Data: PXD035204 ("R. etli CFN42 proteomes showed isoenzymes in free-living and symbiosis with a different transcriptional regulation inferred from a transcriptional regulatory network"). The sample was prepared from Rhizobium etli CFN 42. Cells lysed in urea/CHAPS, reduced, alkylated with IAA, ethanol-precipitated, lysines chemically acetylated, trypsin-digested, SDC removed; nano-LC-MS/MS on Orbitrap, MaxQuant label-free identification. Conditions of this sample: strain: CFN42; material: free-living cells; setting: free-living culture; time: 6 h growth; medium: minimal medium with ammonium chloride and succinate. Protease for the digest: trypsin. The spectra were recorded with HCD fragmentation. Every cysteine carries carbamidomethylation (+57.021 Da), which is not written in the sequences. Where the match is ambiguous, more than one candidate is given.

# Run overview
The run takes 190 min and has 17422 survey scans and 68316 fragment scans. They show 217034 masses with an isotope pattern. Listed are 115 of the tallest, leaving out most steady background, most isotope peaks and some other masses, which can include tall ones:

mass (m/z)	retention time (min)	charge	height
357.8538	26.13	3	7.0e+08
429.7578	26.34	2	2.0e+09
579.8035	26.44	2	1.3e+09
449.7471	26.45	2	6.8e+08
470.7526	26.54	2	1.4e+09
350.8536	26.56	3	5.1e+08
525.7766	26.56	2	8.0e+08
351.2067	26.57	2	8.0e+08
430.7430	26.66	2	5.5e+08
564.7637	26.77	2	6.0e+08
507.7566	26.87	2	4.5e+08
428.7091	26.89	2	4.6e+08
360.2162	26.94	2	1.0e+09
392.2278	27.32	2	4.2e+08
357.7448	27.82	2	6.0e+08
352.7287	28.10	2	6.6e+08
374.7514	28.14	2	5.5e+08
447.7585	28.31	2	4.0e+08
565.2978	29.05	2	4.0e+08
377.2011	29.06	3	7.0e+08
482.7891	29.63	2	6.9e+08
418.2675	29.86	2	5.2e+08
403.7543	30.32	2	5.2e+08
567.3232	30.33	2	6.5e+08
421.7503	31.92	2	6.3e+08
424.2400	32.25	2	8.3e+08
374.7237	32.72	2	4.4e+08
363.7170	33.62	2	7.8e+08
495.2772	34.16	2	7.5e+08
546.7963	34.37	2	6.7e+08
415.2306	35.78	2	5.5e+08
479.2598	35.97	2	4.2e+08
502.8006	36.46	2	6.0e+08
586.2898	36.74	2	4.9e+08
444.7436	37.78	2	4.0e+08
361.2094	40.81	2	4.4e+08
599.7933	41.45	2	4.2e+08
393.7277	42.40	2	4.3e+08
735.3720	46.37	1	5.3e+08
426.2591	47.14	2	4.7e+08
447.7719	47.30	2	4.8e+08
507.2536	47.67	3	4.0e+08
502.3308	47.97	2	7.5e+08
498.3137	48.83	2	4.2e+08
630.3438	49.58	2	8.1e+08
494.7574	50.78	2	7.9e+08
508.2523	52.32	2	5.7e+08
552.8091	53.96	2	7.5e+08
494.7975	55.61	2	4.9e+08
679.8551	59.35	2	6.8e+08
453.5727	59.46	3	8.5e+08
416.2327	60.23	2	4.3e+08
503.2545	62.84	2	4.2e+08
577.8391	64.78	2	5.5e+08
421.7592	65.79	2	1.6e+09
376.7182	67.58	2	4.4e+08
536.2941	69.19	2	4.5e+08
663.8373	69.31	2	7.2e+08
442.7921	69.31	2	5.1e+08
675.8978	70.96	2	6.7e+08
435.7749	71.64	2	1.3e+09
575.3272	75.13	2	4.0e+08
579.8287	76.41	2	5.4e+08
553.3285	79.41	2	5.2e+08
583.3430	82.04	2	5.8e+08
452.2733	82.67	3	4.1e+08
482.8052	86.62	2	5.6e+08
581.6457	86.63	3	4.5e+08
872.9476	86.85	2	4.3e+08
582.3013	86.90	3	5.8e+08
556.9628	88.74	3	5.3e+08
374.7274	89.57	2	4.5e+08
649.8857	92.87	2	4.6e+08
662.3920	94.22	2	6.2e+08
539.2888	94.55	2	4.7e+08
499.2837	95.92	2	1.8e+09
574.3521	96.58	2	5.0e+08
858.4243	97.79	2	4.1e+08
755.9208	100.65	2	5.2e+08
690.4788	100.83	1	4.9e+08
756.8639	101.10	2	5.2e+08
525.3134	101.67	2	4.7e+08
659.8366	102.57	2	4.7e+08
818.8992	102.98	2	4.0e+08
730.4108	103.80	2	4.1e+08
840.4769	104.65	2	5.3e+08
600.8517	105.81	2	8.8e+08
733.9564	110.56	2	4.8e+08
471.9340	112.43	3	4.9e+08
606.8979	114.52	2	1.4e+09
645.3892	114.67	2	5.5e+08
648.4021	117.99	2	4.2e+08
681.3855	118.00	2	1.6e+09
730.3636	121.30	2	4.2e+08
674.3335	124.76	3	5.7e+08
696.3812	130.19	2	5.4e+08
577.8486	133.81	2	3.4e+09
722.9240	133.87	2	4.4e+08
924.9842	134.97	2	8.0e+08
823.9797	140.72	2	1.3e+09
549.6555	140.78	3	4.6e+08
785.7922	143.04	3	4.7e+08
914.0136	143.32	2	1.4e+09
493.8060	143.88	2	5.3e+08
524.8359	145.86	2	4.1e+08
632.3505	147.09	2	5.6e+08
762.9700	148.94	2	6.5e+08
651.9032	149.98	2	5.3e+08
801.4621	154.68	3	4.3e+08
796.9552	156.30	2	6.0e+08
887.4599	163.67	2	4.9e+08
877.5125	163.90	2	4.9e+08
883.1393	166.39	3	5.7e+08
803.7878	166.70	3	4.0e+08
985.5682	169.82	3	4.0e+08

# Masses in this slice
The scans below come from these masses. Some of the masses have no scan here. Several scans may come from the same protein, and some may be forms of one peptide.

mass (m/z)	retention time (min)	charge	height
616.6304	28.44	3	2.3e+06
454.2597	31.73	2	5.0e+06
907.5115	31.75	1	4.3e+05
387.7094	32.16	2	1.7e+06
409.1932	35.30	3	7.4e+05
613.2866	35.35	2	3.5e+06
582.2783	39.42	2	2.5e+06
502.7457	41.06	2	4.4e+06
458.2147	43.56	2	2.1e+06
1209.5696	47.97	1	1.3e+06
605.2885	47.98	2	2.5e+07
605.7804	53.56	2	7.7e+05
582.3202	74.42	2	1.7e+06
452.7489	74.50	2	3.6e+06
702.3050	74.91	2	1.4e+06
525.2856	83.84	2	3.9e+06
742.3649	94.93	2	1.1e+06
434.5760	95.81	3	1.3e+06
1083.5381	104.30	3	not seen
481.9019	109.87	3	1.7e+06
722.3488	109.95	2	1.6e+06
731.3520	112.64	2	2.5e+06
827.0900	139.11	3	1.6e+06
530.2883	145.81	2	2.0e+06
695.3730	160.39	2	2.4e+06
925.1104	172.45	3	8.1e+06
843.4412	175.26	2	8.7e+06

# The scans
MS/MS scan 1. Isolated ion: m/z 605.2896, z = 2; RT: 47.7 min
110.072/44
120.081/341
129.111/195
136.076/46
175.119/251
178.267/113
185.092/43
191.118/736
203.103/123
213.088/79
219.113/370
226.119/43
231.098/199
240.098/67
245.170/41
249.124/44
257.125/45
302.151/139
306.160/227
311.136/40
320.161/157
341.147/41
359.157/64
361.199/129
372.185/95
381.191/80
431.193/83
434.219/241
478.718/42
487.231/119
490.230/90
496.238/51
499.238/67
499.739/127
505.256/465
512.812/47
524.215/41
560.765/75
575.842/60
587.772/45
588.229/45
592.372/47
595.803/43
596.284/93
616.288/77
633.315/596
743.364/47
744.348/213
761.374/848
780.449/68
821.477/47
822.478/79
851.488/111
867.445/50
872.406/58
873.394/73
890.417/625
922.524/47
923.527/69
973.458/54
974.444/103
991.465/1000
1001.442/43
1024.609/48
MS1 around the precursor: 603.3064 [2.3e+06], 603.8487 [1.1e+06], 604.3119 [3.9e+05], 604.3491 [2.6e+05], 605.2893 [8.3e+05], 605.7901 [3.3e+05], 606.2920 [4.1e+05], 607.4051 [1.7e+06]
Leading candidate: AFTEQQAQMR
Probability correct: 0.99
Fragment ions:
120.081 imm F
175.119 y1
191.118 a2
203.103 int. TE-CO
213.088 int. TE-H2O
219.113 b2
231.098 int. TE
249.124 int. FT
257.125 int. QQ
302.151 b3-H2O
306.160 y2
320.161 b3
341.147 int. TEQ-H2O
359.157 int. TEQ
381.191 y6 2+
431.193 b4-H2O
434.219 y3
487.231 y8-H2O 2+
496.238 y8 2+
505.256 y4
560.765 y9-H2O 2+
596.284 parent-H2O 2+
616.288 y5-NH3
633.315 y5
744.348 y6-NH3
761.374 y6
872.406 y7-H2O
873.394 y7-NH3
890.417 y7
973.458 y8-H2O
974.444 y8-NH3
991.465 y8

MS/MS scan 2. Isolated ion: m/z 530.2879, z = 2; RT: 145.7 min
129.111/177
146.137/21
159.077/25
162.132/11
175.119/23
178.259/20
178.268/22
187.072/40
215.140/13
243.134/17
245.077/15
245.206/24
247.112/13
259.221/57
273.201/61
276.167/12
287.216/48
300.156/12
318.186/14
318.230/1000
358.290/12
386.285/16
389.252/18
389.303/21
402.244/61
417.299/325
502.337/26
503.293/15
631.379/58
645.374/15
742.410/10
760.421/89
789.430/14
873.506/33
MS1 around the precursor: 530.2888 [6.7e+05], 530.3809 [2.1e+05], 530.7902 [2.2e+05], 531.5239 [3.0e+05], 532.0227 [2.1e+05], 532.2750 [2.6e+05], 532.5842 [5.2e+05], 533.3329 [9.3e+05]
Leading candidate: DALEELLTR
Probability correct: 0.90
Fragment ions:
159.077 a2
175.119 y1
187.072 b2
276.167 y2
300.156 b3
389.252 y3
502.337 y4
631.379 y5
742.410 y6-H2O
760.421 y6
873.506 y7

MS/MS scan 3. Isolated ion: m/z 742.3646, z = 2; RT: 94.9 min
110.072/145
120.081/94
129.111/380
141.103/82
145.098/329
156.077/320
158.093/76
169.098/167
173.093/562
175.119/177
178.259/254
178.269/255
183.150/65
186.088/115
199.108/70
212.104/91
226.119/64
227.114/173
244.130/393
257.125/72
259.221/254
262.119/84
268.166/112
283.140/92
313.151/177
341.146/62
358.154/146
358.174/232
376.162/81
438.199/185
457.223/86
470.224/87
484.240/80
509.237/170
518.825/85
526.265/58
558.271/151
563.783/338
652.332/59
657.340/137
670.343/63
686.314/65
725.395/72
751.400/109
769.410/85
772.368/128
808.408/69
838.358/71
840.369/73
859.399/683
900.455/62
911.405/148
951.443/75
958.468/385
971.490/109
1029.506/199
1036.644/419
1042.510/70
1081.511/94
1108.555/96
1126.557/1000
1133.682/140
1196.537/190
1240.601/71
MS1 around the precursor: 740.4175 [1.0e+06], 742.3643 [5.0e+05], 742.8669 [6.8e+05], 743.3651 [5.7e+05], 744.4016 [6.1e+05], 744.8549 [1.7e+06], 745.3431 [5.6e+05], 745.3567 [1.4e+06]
Leading candidate: TAANPAVSDVTVMAH
Probability correct: 0.99
Fragment ions:
110.072 imm H
141.103 int. PA-CO
145.098 a2
156.077 y1
158.093 int. AN-CO
169.098 int. PA
173.093 b2
186.088 int. AN
212.104 int. NP
226.119 b3-H2O
227.114 y2
244.130 b3
257.125 int. AAN
268.166 int. PAV
283.140 int. ANP
341.146 b4-NH3
358.154 y3
358.174 b4
438.199 b5-NH3
457.223 y4
470.224 int. PAVSD
509.237 b6-NH3
526.265 b6
558.271 y5
563.783 y11 2+
657.340 y6
772.368 y7
859.399 y8
958.468 y9
1029.506 y10
1240.601 y12

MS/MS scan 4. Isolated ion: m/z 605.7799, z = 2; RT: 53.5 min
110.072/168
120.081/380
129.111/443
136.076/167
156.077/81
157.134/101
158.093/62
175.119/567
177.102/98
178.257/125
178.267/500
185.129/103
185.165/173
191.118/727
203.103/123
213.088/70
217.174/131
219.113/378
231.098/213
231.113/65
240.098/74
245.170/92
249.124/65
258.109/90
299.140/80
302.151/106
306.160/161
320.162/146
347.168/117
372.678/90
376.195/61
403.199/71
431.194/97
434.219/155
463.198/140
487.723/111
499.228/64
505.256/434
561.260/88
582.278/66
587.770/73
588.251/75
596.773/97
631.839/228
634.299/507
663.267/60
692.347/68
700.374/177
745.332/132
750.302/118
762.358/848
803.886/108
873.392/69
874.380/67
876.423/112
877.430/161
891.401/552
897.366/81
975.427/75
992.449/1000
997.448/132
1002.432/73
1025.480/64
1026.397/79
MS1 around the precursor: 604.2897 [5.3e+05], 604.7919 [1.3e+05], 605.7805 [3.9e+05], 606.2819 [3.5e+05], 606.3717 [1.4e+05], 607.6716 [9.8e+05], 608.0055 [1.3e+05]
Against scan 1, this peptide measures about 0.98 Da heavier. Recurring here: that scan's b2, b3, y1, y2, y3 and y4. Moved by the same mass: that scan's y5 to 634.299, y6 to 762.358, y7 to 891.401, y8 to 992.449.
Leading candidate: AFTEQQ[Deamidated]AQMR
Probability correct: 0.99
Fragment ions:
120.081 imm F
158.093 y1-NH3
175.119 y1
191.118 a2
203.103 int. TE-CO
213.088 int. TE-H2O
219.113 b2
231.098 int. TE
231.113 int. FT-H2O
240.098 int. EQ-H2O
249.124 int. FT
258.109 int. EQ
302.151 b3-H2O
306.160 y2
320.162 b3
431.194 b4-H2O
434.219 y3
487.723 y8-H2O 2+
505.256 y4
561.260 y9-H2O 2+
596.773 parent-H2O 2+
634.299 y5
745.332 y6-NH3
762.358 y6
873.392 y7-H2O
874.380 y7-NH3
891.401 y7
975.427 y8-NH3
992.449 y8

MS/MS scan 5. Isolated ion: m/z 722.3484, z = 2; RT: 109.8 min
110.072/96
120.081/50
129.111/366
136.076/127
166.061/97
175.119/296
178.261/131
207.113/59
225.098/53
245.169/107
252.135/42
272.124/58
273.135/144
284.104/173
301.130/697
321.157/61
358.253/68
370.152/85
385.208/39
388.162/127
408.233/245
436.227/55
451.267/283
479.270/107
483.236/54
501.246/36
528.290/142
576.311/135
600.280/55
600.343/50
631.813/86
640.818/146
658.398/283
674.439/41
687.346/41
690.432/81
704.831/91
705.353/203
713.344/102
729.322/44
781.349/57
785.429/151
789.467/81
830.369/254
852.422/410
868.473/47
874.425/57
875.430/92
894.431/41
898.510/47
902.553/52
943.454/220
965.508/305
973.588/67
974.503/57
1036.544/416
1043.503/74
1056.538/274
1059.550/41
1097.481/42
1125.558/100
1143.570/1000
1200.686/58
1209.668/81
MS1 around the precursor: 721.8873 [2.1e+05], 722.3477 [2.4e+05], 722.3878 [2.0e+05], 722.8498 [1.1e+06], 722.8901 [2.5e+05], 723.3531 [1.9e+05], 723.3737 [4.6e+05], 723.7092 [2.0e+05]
Leading candidate: YHSLITEFYDR
Probability correct: 0.99
Fragment ions:
110.072 imm H
120.081 imm F
136.076 imm Y
175.119 y1
225.098 int. HS
273.135 a2
301.130 b2
370.152 b3-H2O
388.162 b3
451.267 int. HSLI
483.236 b4-H2O
501.246 b4
600.280 y4
631.813 y10-H2O 2+
640.818 y10 2+
713.344 parent-H2O 2+
729.322 y5
830.369 y6
943.454 y7
1056.538 y8
1125.558 y9-H2O
1143.570 y9

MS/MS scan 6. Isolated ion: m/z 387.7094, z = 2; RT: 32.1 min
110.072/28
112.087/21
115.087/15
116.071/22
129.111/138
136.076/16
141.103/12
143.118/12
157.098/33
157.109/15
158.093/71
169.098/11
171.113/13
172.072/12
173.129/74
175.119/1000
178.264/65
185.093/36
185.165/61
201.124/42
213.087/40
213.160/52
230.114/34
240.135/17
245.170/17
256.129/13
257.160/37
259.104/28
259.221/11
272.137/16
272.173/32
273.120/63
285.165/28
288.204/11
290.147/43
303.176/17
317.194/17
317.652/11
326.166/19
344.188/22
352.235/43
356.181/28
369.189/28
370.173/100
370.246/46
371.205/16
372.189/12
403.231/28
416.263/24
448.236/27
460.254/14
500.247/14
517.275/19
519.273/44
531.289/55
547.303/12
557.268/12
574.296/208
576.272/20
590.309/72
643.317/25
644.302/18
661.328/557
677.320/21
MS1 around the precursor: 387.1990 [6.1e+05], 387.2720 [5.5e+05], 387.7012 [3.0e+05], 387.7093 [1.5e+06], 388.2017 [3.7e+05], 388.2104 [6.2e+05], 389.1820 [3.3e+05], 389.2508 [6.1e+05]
Leading candidate: ISGNIDR
Probability correct: 0.99
Fragment ions:
112.087 imm R-NH3
157.109 y1-H2O
158.093 y1-NH3
172.072 int. GN
173.129 a2
175.119 y1
201.124 b2
240.135 b3-H2O
259.104 int. SGN
272.137 y2-H2O
273.120 y2-NH3
290.147 y2
372.189 b4
403.231 y3
500.247 y4-NH3
517.275 y4
557.268 y5-NH3
574.296 y5
643.317 y6-H2O
644.302 y6-NH3
661.328 y6

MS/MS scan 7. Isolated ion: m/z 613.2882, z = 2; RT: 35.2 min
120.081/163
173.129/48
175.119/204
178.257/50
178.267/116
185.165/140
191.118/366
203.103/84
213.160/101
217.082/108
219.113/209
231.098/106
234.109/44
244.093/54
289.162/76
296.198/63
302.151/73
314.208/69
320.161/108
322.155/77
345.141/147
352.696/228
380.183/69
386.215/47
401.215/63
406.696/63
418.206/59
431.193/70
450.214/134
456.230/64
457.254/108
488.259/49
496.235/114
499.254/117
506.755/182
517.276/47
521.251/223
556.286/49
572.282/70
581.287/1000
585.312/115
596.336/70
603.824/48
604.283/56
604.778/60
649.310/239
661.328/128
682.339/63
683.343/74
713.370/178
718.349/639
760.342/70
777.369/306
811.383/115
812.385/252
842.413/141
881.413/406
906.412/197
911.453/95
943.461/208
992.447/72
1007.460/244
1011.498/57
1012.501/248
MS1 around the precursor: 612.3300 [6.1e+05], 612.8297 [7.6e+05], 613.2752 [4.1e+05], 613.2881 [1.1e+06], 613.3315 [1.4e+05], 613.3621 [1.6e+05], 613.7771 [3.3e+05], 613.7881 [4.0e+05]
Compared with scan 1, this peptide measures about 16.00 Da heavier. Shared peaks include that scan's b2, b3 and y1. Moved by the same mass: scan 1's y2 to 322.155, y3 to 450.214, y4 to 521.251, y5 to 649.310, y6 to 777.369.
Leading candidate: AFTEQQAQM[Oxidation]R
Probability correct: 0.99
Fragment ions:
120.081 imm F
175.119 y1
191.118 a2
219.113 b2
302.151 b3-H2O
320.161 b3
322.155 y2
386.215 y3-CH4SO
431.193 b4-H2O
450.214 y3
457.254 y4-CH4SO
521.251 y4
581.287 parent-CH4SO 2+
585.312 y5-CH4SO
604.283 parent-H2O 2+
604.778 parent-NH3 2+
649.310 y5
713.370 y6-CH4SO
760.342 y6-NH3
777.369 y6
842.413 y7-CH4SO
906.412 y7
943.461 y8-CH4SO
1007.460 y8
Apparently also in the isolation window: TDQYGGSVENR/2 at m/z 613.28, with b2 217.082, y2 289.162, b3 345.141, y3 418.206, y4 517.276, y6 661.328, y7 718.349, y8 881.413

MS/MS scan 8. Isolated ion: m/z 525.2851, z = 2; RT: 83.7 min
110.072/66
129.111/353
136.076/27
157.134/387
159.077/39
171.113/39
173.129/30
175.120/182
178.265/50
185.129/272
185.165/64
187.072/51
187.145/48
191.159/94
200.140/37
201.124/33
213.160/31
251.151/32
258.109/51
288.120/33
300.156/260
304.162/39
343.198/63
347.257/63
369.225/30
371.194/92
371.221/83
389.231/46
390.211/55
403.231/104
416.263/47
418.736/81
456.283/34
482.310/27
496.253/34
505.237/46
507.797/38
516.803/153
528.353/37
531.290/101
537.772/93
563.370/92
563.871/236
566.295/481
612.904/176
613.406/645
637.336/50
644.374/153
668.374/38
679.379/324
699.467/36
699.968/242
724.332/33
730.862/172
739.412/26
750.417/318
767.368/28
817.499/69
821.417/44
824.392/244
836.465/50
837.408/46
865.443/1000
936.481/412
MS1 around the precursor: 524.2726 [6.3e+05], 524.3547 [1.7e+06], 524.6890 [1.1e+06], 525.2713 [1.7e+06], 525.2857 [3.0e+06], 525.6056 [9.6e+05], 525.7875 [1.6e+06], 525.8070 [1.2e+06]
Leading candidate: LADALYVER
Probability correct: 0.99
Fragment ions:
136.076 imm Y
157.134 a2
159.077 int. AD-CO
175.120 y1
185.129 b2
187.072 int. AD
258.109 int. ADA
300.156 b3
304.162 y2
343.198 a4
371.194 b4
403.231 y3
566.295 y4
679.379 y5
750.417 y6
865.443 y7
936.481 y8
Apparently also in the isolation window: IGETVHLGYVDQSR/3 at m/z 525.27, with b2 171.113, y3 390.211, y4 505.237, b6 637.336, y6 767.368, y7 824.392

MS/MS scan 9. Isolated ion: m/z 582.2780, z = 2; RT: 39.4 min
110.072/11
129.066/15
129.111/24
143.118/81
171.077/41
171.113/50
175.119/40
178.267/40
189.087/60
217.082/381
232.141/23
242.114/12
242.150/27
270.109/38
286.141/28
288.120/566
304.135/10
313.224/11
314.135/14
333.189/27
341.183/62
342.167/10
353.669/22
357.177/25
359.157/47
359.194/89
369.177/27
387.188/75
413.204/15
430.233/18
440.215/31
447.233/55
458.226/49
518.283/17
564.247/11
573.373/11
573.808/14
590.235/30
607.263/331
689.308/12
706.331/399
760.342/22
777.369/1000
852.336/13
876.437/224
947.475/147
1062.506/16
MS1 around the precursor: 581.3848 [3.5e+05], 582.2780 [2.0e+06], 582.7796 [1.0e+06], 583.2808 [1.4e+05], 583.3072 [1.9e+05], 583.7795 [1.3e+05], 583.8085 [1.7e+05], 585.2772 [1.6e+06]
Leading candidate: TDAVAVCNTGR
Probability correct: 0.99
Fragment ions:
143.118 int. AV-CO
171.113 int. AV
175.119 y1
189.087 a2
217.082 b2
232.141 y2
242.150 int. AVA
270.109 b3-H2O
286.141 int. DAV
288.120 b3
304.135 y5 2+
333.189 y3
353.669 y6 2+
357.177 int. DAVA
359.194 a4
369.177 b4-H2O
387.188 b4
430.233 a5
440.215 b5-H2O
447.233 y4
458.226 b5
590.235 y5-NH3
607.263 y5
689.308 y6-NH3
706.331 y6
760.342 y7-NH3
777.369 y7
876.437 y8
947.475 y9
1062.506 y10

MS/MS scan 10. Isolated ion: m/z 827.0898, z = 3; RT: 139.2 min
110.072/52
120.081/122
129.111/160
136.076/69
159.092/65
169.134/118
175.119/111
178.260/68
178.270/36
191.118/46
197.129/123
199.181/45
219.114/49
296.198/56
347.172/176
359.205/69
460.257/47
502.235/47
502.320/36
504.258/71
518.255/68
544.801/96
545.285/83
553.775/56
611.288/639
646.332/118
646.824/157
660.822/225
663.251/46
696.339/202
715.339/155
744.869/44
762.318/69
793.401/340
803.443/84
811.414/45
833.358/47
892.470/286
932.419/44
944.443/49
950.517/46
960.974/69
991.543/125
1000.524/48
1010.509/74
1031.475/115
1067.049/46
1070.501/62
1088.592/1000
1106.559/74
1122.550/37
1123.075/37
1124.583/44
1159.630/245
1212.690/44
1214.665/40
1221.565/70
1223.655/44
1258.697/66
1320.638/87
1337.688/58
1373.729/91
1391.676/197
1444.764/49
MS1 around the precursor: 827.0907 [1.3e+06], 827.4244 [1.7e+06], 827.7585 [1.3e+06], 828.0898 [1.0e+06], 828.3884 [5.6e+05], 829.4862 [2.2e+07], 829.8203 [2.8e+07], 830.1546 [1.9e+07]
Leading candidate: FAQIVHDSHADVAPVVFTWPSR
Probability correct: 0.99
Fragment ions:
110.072 imm H
120.081 imm F
159.092 imm W
169.134 int. PV-CO
175.119 y1
191.118 a2
197.129 int. PV
219.114 b2
296.198 int. PVV
347.172 b3
359.205 y3
460.257 b4
518.255 b9 2+
544.801 y9 2+
545.285 y4
553.775 b10 2+
611.288 b11 2+
646.332 y5
660.822 b12 2+
696.339 b13 2+
744.869 b14 2+
793.401 y6
811.414 b7
892.470 y7
960.974 y17 2+
991.543 y8
1010.509 y18 2+
1067.049 y19 2+
1088.592 y9
1159.630 y10
1221.565 b11
1258.697 y11
1320.638 b12
1373.729 y12
1391.676 b13
1444.764 y13

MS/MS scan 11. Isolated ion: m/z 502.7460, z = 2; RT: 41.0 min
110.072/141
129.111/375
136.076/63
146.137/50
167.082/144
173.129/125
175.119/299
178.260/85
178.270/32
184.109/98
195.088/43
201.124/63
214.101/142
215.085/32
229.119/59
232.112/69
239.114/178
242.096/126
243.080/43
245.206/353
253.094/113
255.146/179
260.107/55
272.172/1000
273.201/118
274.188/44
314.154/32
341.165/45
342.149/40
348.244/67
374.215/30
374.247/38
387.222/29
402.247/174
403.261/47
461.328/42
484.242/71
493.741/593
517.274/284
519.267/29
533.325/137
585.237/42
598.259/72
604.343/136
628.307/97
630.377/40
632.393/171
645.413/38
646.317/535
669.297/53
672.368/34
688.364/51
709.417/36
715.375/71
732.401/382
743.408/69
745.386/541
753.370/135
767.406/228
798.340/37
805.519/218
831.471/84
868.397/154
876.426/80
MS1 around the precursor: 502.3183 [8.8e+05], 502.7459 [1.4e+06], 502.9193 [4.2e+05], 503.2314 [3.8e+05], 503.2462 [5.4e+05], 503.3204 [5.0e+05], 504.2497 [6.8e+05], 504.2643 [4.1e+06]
Leading candidate: QMVEDQVR
Probability correct: 0.99
Fragment ions:
175.119 y1
232.112 a2
242.096 b2-H2O
243.080 b2-NH3
260.107 b2
274.188 y2
341.165 b3-H2O
342.149 b3-NH3
402.247 y3
493.741 parent-H2O 2+
517.274 y4
585.237 b5-H2O
628.307 y5-H2O
646.317 y5
745.386 y6
876.426 y7

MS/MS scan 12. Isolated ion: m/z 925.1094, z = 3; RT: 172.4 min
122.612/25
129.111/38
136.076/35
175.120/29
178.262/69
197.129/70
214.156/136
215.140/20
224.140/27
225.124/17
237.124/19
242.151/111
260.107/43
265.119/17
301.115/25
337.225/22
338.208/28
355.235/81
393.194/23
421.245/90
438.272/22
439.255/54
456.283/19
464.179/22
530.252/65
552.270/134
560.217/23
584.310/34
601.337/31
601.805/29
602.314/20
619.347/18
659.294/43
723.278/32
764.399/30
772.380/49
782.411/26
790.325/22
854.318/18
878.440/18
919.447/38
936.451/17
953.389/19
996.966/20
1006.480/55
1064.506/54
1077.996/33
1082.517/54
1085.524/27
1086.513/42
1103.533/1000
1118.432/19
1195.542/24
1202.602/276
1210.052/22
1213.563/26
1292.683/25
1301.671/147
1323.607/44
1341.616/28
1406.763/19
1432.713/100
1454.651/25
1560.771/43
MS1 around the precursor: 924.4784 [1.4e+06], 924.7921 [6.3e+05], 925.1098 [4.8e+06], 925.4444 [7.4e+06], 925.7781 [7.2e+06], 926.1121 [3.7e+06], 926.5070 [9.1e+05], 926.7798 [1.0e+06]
Leading candidate: QLITYYGDQMQMVVPSFLEHSMR
Probability correct: 0.99
Fragment ions:
136.076 imm Y
175.120 y1
197.129 int. VP
214.156 a2
215.140 int. IT
224.140 b2-H2O
225.124 b2-NH3
237.124 int. TY-CO
242.151 b2
260.107 int. QM
265.119 int. TY
301.115 int. GDQ
337.225 b3-H2O
338.208 b3-NH3
355.235 b3
393.194 y3
438.272 b4-H2O
439.255 b4-NH3
456.283 b4
464.179 int. YGDQ
530.252 y4
552.270 y9 2+
601.337 b5-H2O
601.805 y10 2+
619.347 b5
659.294 y5
764.399 b6-H2O
772.380 y6
782.411 b6
919.447 y7
936.451 b8-H2O
1006.480 y8
1064.506 b9-H2O
1077.996 y18 2+
1082.517 b9
1085.524 y9-H2O
1086.513 y9-NH3
1103.533 y9
1195.542 b10-H2O
1202.602 y10
1210.052 y20 2+
1213.563 b10
1301.671 y11
1323.607 b11-H2O
1341.616 b11
1432.713 y12
1454.651 b12-H2O
1560.771 y13

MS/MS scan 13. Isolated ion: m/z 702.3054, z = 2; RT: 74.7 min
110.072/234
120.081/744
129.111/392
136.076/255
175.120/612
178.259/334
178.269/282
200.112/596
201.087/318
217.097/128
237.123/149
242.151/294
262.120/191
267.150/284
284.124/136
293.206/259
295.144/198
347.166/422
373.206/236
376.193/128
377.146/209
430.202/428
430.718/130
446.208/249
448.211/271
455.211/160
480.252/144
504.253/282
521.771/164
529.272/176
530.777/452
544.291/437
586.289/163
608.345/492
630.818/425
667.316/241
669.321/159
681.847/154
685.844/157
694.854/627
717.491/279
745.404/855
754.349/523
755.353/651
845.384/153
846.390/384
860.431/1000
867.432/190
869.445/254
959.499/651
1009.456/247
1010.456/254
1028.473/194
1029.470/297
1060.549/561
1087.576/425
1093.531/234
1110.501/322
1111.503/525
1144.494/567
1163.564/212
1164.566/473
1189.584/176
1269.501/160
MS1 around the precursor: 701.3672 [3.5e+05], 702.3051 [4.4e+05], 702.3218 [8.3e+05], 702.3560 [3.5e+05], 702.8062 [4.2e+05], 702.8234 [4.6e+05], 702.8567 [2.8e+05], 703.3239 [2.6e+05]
Leading candidate: FNDCLSYGAGGSR
Probability correct: 0.99
Fragment ions:
120.081 imm F
136.076 imm Y
175.120 y1
262.120 b2
376.193 y4
377.146 b3
430.202 y5-NH3
504.253 y6
667.316 y7
754.349 y8
867.432 y9
1009.456 y10-H2O
1010.456 y10-H2O 13C

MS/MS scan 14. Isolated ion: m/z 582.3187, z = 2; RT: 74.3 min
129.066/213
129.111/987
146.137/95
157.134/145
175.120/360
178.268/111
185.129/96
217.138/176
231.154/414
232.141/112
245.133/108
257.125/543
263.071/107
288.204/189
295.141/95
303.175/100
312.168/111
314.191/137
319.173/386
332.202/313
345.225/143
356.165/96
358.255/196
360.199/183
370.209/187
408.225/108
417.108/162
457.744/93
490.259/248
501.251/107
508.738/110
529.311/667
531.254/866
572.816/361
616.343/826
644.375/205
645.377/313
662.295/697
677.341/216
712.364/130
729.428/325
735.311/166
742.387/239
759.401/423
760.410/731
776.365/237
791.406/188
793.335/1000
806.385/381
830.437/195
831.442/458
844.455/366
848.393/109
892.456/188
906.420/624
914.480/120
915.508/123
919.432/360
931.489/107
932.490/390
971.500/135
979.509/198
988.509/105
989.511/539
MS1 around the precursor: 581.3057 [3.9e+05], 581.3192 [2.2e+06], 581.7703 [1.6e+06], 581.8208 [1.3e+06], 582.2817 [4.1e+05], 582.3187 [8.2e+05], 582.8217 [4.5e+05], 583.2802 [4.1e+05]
Leading candidate: no peptide assigned

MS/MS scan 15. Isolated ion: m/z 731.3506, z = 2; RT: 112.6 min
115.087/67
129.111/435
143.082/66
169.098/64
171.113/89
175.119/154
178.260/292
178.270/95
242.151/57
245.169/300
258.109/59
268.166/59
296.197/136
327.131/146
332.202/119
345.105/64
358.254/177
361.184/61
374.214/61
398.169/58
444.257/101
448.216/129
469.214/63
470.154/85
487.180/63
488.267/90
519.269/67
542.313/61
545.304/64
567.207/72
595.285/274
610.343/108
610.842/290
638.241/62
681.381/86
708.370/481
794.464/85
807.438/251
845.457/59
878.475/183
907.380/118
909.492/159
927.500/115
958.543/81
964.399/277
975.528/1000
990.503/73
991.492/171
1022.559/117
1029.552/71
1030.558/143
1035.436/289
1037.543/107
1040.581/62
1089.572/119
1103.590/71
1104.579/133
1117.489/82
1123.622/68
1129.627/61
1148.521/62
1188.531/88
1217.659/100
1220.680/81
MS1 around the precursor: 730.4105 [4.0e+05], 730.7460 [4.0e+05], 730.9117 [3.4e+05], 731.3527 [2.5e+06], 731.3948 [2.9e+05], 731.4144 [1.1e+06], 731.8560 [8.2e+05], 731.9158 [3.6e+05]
Leading candidate: AADDNPAVLFSGER
Probability correct: 0.99
Fragment ions:
115.087 a2
143.082 b2
175.119 y1
258.109 b3
268.166 int. PAV
327.131 int. DNP
345.105 int. DDN
361.184 y3
398.169 int. DNPA
448.216 y4
470.154 b5-NH3
487.180 b5
488.267 y9 2+
567.207 b6-NH3
595.285 y5
638.241 b7-NH3
708.370 y6
807.438 y7
878.475 y8
975.528 y9
1089.572 y10
Apparently also in the isolation window: LGAPTLDLAHVAAGR/2 at m/z 731.41, with b2 171.113, b3 242.151, y4 374.214, y6 610.343, y7 681.381, y8 794.464, y9 909.492, y11 1123.622, y12 1220.680

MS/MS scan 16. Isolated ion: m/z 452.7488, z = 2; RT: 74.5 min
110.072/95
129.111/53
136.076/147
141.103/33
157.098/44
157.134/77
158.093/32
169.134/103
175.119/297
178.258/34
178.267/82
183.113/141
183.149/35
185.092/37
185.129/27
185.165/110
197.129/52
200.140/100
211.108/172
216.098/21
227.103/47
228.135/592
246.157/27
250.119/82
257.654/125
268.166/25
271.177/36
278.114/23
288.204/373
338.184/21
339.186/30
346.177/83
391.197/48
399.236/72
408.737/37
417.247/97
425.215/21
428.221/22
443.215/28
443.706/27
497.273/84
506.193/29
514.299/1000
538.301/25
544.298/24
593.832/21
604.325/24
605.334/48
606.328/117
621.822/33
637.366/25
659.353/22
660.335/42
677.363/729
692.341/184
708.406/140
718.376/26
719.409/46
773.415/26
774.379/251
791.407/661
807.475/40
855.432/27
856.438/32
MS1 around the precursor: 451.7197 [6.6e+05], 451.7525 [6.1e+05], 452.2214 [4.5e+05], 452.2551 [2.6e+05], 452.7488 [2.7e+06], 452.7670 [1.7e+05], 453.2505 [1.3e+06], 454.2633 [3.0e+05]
Leading candidate: INYPEIR
Probability correct: 0.90
Fragment ions:
136.076 imm Y
158.093 y1-NH3
175.119 y1
200.140 a2
211.108 b2-NH3
227.103 int. PE
228.135 b2
250.119 int. NY-CO
257.654 y4 2+
271.177 y2-NH3
278.114 int. NY
288.204 y2
339.186 y5 2+
391.197 b3
399.236 y3-H2O
417.247 y3
497.273 y4-NH3
514.299 y4
659.353 y5-H2O
660.335 y5-NH3
677.363 y5
774.379 y6-NH3
791.407 y6

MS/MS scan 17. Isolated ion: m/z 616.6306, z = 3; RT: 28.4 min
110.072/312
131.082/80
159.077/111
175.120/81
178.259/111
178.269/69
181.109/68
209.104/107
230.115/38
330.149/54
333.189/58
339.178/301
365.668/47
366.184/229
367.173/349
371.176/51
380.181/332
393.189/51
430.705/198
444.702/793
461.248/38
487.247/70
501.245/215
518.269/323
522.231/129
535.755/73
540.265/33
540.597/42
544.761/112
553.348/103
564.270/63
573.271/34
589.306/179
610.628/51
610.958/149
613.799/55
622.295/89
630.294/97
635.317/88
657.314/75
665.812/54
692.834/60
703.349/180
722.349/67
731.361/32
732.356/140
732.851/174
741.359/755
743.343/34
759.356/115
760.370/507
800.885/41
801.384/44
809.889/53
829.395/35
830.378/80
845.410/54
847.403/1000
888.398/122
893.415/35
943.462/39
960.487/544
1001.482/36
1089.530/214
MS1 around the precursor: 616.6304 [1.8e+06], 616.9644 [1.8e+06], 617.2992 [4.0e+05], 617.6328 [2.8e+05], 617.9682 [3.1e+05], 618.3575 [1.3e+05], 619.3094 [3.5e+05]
Leading candidate: none found

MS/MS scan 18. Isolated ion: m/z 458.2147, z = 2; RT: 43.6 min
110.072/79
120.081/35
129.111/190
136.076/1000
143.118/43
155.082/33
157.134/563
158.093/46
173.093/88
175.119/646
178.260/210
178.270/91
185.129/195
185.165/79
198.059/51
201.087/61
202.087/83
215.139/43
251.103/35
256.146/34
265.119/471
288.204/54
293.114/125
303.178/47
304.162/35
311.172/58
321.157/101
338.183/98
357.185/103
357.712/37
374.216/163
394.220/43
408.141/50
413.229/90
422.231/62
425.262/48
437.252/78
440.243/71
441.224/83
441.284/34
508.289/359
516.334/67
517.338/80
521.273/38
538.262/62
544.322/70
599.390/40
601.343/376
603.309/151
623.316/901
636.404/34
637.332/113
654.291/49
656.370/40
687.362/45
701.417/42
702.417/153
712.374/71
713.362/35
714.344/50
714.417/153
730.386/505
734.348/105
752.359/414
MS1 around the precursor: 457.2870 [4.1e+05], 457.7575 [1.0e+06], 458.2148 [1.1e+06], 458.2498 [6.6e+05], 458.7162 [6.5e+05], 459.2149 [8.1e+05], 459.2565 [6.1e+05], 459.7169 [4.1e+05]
Leading candidate: YEDAVYR
Probability correct: 0.99
Fragment ions:
136.076 imm Y
158.093 y1-NH3
175.119 y1
265.119 a2
293.114 b2
321.157 y2-NH3
338.183 y2
408.141 b3
437.252 y3
508.289 y4
623.316 y5
734.348 y6-H2O
752.359 y6

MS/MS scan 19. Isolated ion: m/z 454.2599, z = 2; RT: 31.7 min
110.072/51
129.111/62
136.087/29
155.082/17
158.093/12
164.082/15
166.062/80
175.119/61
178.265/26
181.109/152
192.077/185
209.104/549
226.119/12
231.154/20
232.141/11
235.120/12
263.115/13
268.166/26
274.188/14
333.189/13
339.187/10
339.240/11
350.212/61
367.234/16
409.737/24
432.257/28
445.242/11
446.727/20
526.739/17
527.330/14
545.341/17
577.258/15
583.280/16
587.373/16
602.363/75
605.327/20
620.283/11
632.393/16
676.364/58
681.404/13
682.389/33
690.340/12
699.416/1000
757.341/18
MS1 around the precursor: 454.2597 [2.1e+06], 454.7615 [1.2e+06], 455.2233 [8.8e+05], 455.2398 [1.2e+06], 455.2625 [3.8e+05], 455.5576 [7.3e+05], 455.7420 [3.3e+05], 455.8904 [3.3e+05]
Leading candidate: AHPGIVSAR
Probability correct: 0.99
Fragment ions:
110.072 imm H
155.082 int. PG
158.093 y1-NH3
175.119 y1
181.109 a2
209.104 b2
235.120 int. HP
268.166 int. PGI
333.189 y3
350.212 y7 2+
367.234 int. PGIV
409.737 y8-H2O 2+
432.257 y4
527.330 y5-H2O
545.341 y5
602.363 y6
681.404 y7-H2O
682.389 y7-NH3
699.416 y7

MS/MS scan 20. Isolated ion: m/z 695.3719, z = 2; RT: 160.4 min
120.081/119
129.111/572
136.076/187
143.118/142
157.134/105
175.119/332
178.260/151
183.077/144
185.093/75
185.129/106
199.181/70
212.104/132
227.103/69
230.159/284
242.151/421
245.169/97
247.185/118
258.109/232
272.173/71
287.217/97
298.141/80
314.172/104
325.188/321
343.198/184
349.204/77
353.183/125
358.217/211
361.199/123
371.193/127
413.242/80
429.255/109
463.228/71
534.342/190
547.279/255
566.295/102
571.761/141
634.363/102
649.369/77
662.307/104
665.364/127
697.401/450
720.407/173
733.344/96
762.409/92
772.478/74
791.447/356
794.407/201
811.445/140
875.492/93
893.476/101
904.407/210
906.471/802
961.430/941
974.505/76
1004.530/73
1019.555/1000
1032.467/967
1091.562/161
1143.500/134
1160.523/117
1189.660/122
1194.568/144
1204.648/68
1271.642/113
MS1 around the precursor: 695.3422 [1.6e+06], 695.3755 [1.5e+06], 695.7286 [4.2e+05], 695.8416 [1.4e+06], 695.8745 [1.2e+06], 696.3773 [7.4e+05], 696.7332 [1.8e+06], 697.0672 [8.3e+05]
Leading candidate: EAGIIDAADFVIR
Probability correct: 0.99
Fragment ions:
120.081 imm F
175.119 y1
183.077 b2-H2O
242.151 int. AGI
258.109 b3
343.198 a4
353.183 b4-H2O
371.193 b4
413.242 int. IIDA
534.342 y4
649.369 y5
720.407 y6
791.447 y7
906.471 y8
1019.555 y9
1189.660 y11

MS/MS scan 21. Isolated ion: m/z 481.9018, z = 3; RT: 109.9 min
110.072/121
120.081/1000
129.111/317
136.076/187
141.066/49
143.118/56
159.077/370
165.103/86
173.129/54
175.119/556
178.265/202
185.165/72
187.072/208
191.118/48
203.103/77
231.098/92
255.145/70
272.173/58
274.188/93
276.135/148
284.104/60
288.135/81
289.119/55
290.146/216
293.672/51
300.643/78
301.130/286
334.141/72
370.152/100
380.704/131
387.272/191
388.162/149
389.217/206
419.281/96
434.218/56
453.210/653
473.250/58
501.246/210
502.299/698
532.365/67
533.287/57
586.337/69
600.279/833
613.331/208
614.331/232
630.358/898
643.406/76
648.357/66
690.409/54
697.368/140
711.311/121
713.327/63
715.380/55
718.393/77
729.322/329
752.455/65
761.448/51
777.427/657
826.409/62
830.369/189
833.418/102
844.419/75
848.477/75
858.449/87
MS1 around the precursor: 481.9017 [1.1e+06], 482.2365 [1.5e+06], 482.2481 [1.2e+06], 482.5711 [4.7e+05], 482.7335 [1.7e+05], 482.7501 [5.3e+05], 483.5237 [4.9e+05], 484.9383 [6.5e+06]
Same neutral mass as scan 5, at another charge and at about the same time. Shared peaks include scan 5's b2, b3, b4, y1, y4, y5 and y6.
Leading candidate: YHSLITEFYDR
Probability correct: 0.99
Fragment ions:
110.072 imm H
120.081 imm F
136.076 imm Y
175.119 y1
203.103 int. TE-CO
231.098 int. TE
290.146 y2
300.643 y4 2+
301.130 b2
370.152 b3-H2O
388.162 b3
453.210 y3
473.250 a4
501.246 b4
586.337 a5
600.279 y4
614.331 b5
697.368 b6-H2O
711.311 y5-H2O
715.380 b6
729.322 y5
826.409 b7-H2O
830.369 y6
844.419 b7

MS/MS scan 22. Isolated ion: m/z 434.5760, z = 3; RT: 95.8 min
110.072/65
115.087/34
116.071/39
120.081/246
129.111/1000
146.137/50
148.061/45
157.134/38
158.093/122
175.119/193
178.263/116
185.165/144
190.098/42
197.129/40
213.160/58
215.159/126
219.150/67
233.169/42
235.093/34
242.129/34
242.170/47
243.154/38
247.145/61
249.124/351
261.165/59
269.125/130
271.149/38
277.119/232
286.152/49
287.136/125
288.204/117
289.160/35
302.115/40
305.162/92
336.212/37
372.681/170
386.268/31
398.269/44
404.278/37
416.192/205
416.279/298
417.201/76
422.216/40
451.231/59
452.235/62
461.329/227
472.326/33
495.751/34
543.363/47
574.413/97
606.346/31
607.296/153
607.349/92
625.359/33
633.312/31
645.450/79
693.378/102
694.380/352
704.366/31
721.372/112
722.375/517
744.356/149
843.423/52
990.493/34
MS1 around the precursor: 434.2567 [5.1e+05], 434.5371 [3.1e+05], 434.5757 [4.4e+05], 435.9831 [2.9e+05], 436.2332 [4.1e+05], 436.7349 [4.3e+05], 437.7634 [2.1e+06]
Leading candidate: VLVFVHGFNNR
Probability correct: 0.99
Fragment ions:
110.072 imm H
120.081 imm F
158.093 y1-NH3
175.119 y1
185.165 a2
213.160 b2
289.160 y2
372.681 y6 2+
422.216 y7 2+
495.751 y8 2+
607.296 y5
744.356 y6
843.423 y7
990.493 y8

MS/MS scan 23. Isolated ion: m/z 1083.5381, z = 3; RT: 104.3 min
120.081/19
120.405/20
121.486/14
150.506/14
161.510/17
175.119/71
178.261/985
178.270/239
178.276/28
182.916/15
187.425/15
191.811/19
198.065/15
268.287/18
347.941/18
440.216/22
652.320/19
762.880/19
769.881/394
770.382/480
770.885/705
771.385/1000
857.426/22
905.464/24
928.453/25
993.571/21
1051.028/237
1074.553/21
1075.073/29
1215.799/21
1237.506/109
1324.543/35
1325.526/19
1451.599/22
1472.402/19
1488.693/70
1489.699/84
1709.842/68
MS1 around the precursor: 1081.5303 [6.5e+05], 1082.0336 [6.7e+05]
Leading candidate: no peptide assigned

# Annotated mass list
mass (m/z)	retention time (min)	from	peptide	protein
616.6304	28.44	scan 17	unknown	-
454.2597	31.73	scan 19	AHPGIVSAR	Probable urease-associated protein (Q2K516)
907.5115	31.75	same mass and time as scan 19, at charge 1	AHPGIVSAR	Probable urease-associated protein (Q2K516)
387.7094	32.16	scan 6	ISGNIDR	Hypothetical conserved protein (Q2KD15)
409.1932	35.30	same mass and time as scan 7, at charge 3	AFTEQQAQM[Oxidation]R	aniA
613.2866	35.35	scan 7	AFTEQQAQM[Oxidation]R	aniA
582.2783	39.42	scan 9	TDAVAVCNTGR	Probable urease-associated protein (Q2K516)
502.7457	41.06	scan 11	QMVEDQVR	aniA
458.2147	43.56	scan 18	YEDAVYR	Hypothetical conserved protein (Q2KD15)
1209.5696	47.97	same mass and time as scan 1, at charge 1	AFTEQQAQMR	aniA
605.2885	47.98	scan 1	AFTEQQAQMR	aniA
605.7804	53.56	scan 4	AFTEQQ[Deamidated]AQMR	aniA
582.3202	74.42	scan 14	unknown	-
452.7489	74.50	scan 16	INYPEIR	-
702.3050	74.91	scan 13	FNDCLSYGAGGSR	Probable urease-associated protein (Q2K516)
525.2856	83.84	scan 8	LADALYVER	cobI
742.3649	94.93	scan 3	TAANPAVSDVTVMAH	Hypothetical conserved protein (Q2KD15)
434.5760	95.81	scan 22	VLVFVHGFNNR	Hypothetical conserved protein (Q2KD15)
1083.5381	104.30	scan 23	unknown	-
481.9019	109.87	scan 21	YHSLITEFYDR	cobI
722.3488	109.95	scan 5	YHSLITEFYDR	cobI
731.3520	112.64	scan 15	AADDNPAVLFSGER	Hypothetical conserved protein (Q2KD15)
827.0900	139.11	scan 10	FAQIVHDSHADVAPVVFTWPSR	Hypothetical conserved protein (Q2KD15)
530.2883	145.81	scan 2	DALEELLTR	Hypothetical conserved protein (Q2KD15)
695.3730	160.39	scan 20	EAGIIDAADFVIR	Probable urease-associated protein (Q2K516)
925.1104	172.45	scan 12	QLITYYGDQMQMVVPSFLEHSMR	aniA
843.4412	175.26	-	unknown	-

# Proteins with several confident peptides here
- Scans 1, 4, 7, 11 and 12: 3 peptides of Carbon flux regulator protein (aniA, Q2K325). These scans cover residues 81-113 and 134-141 of its 191 residues.
- Scans 2, 3, 6, 10, 15, 18 and 22: 7 peptides of Hypothetical conserved protein (RHE_CH00450, Q2KD15). These scans cover residues 55-68, 134-173, 191-214 and 285-291 of its 425 residues.
- Scans 5, 8 and 21: 2 peptides of Precorrin-2 c20-methyltransferase protein (cobI, Q2JZZ0). These scans cover residues 78-88 and 201-209 of its 243 residues.
- Scans 9, 13, 19 and 20: 4 peptides of Probable urease-associated protein (RHE_CH03306, Q2K516). These scans cover residues 17-53 and 66-74 of its 212 residues.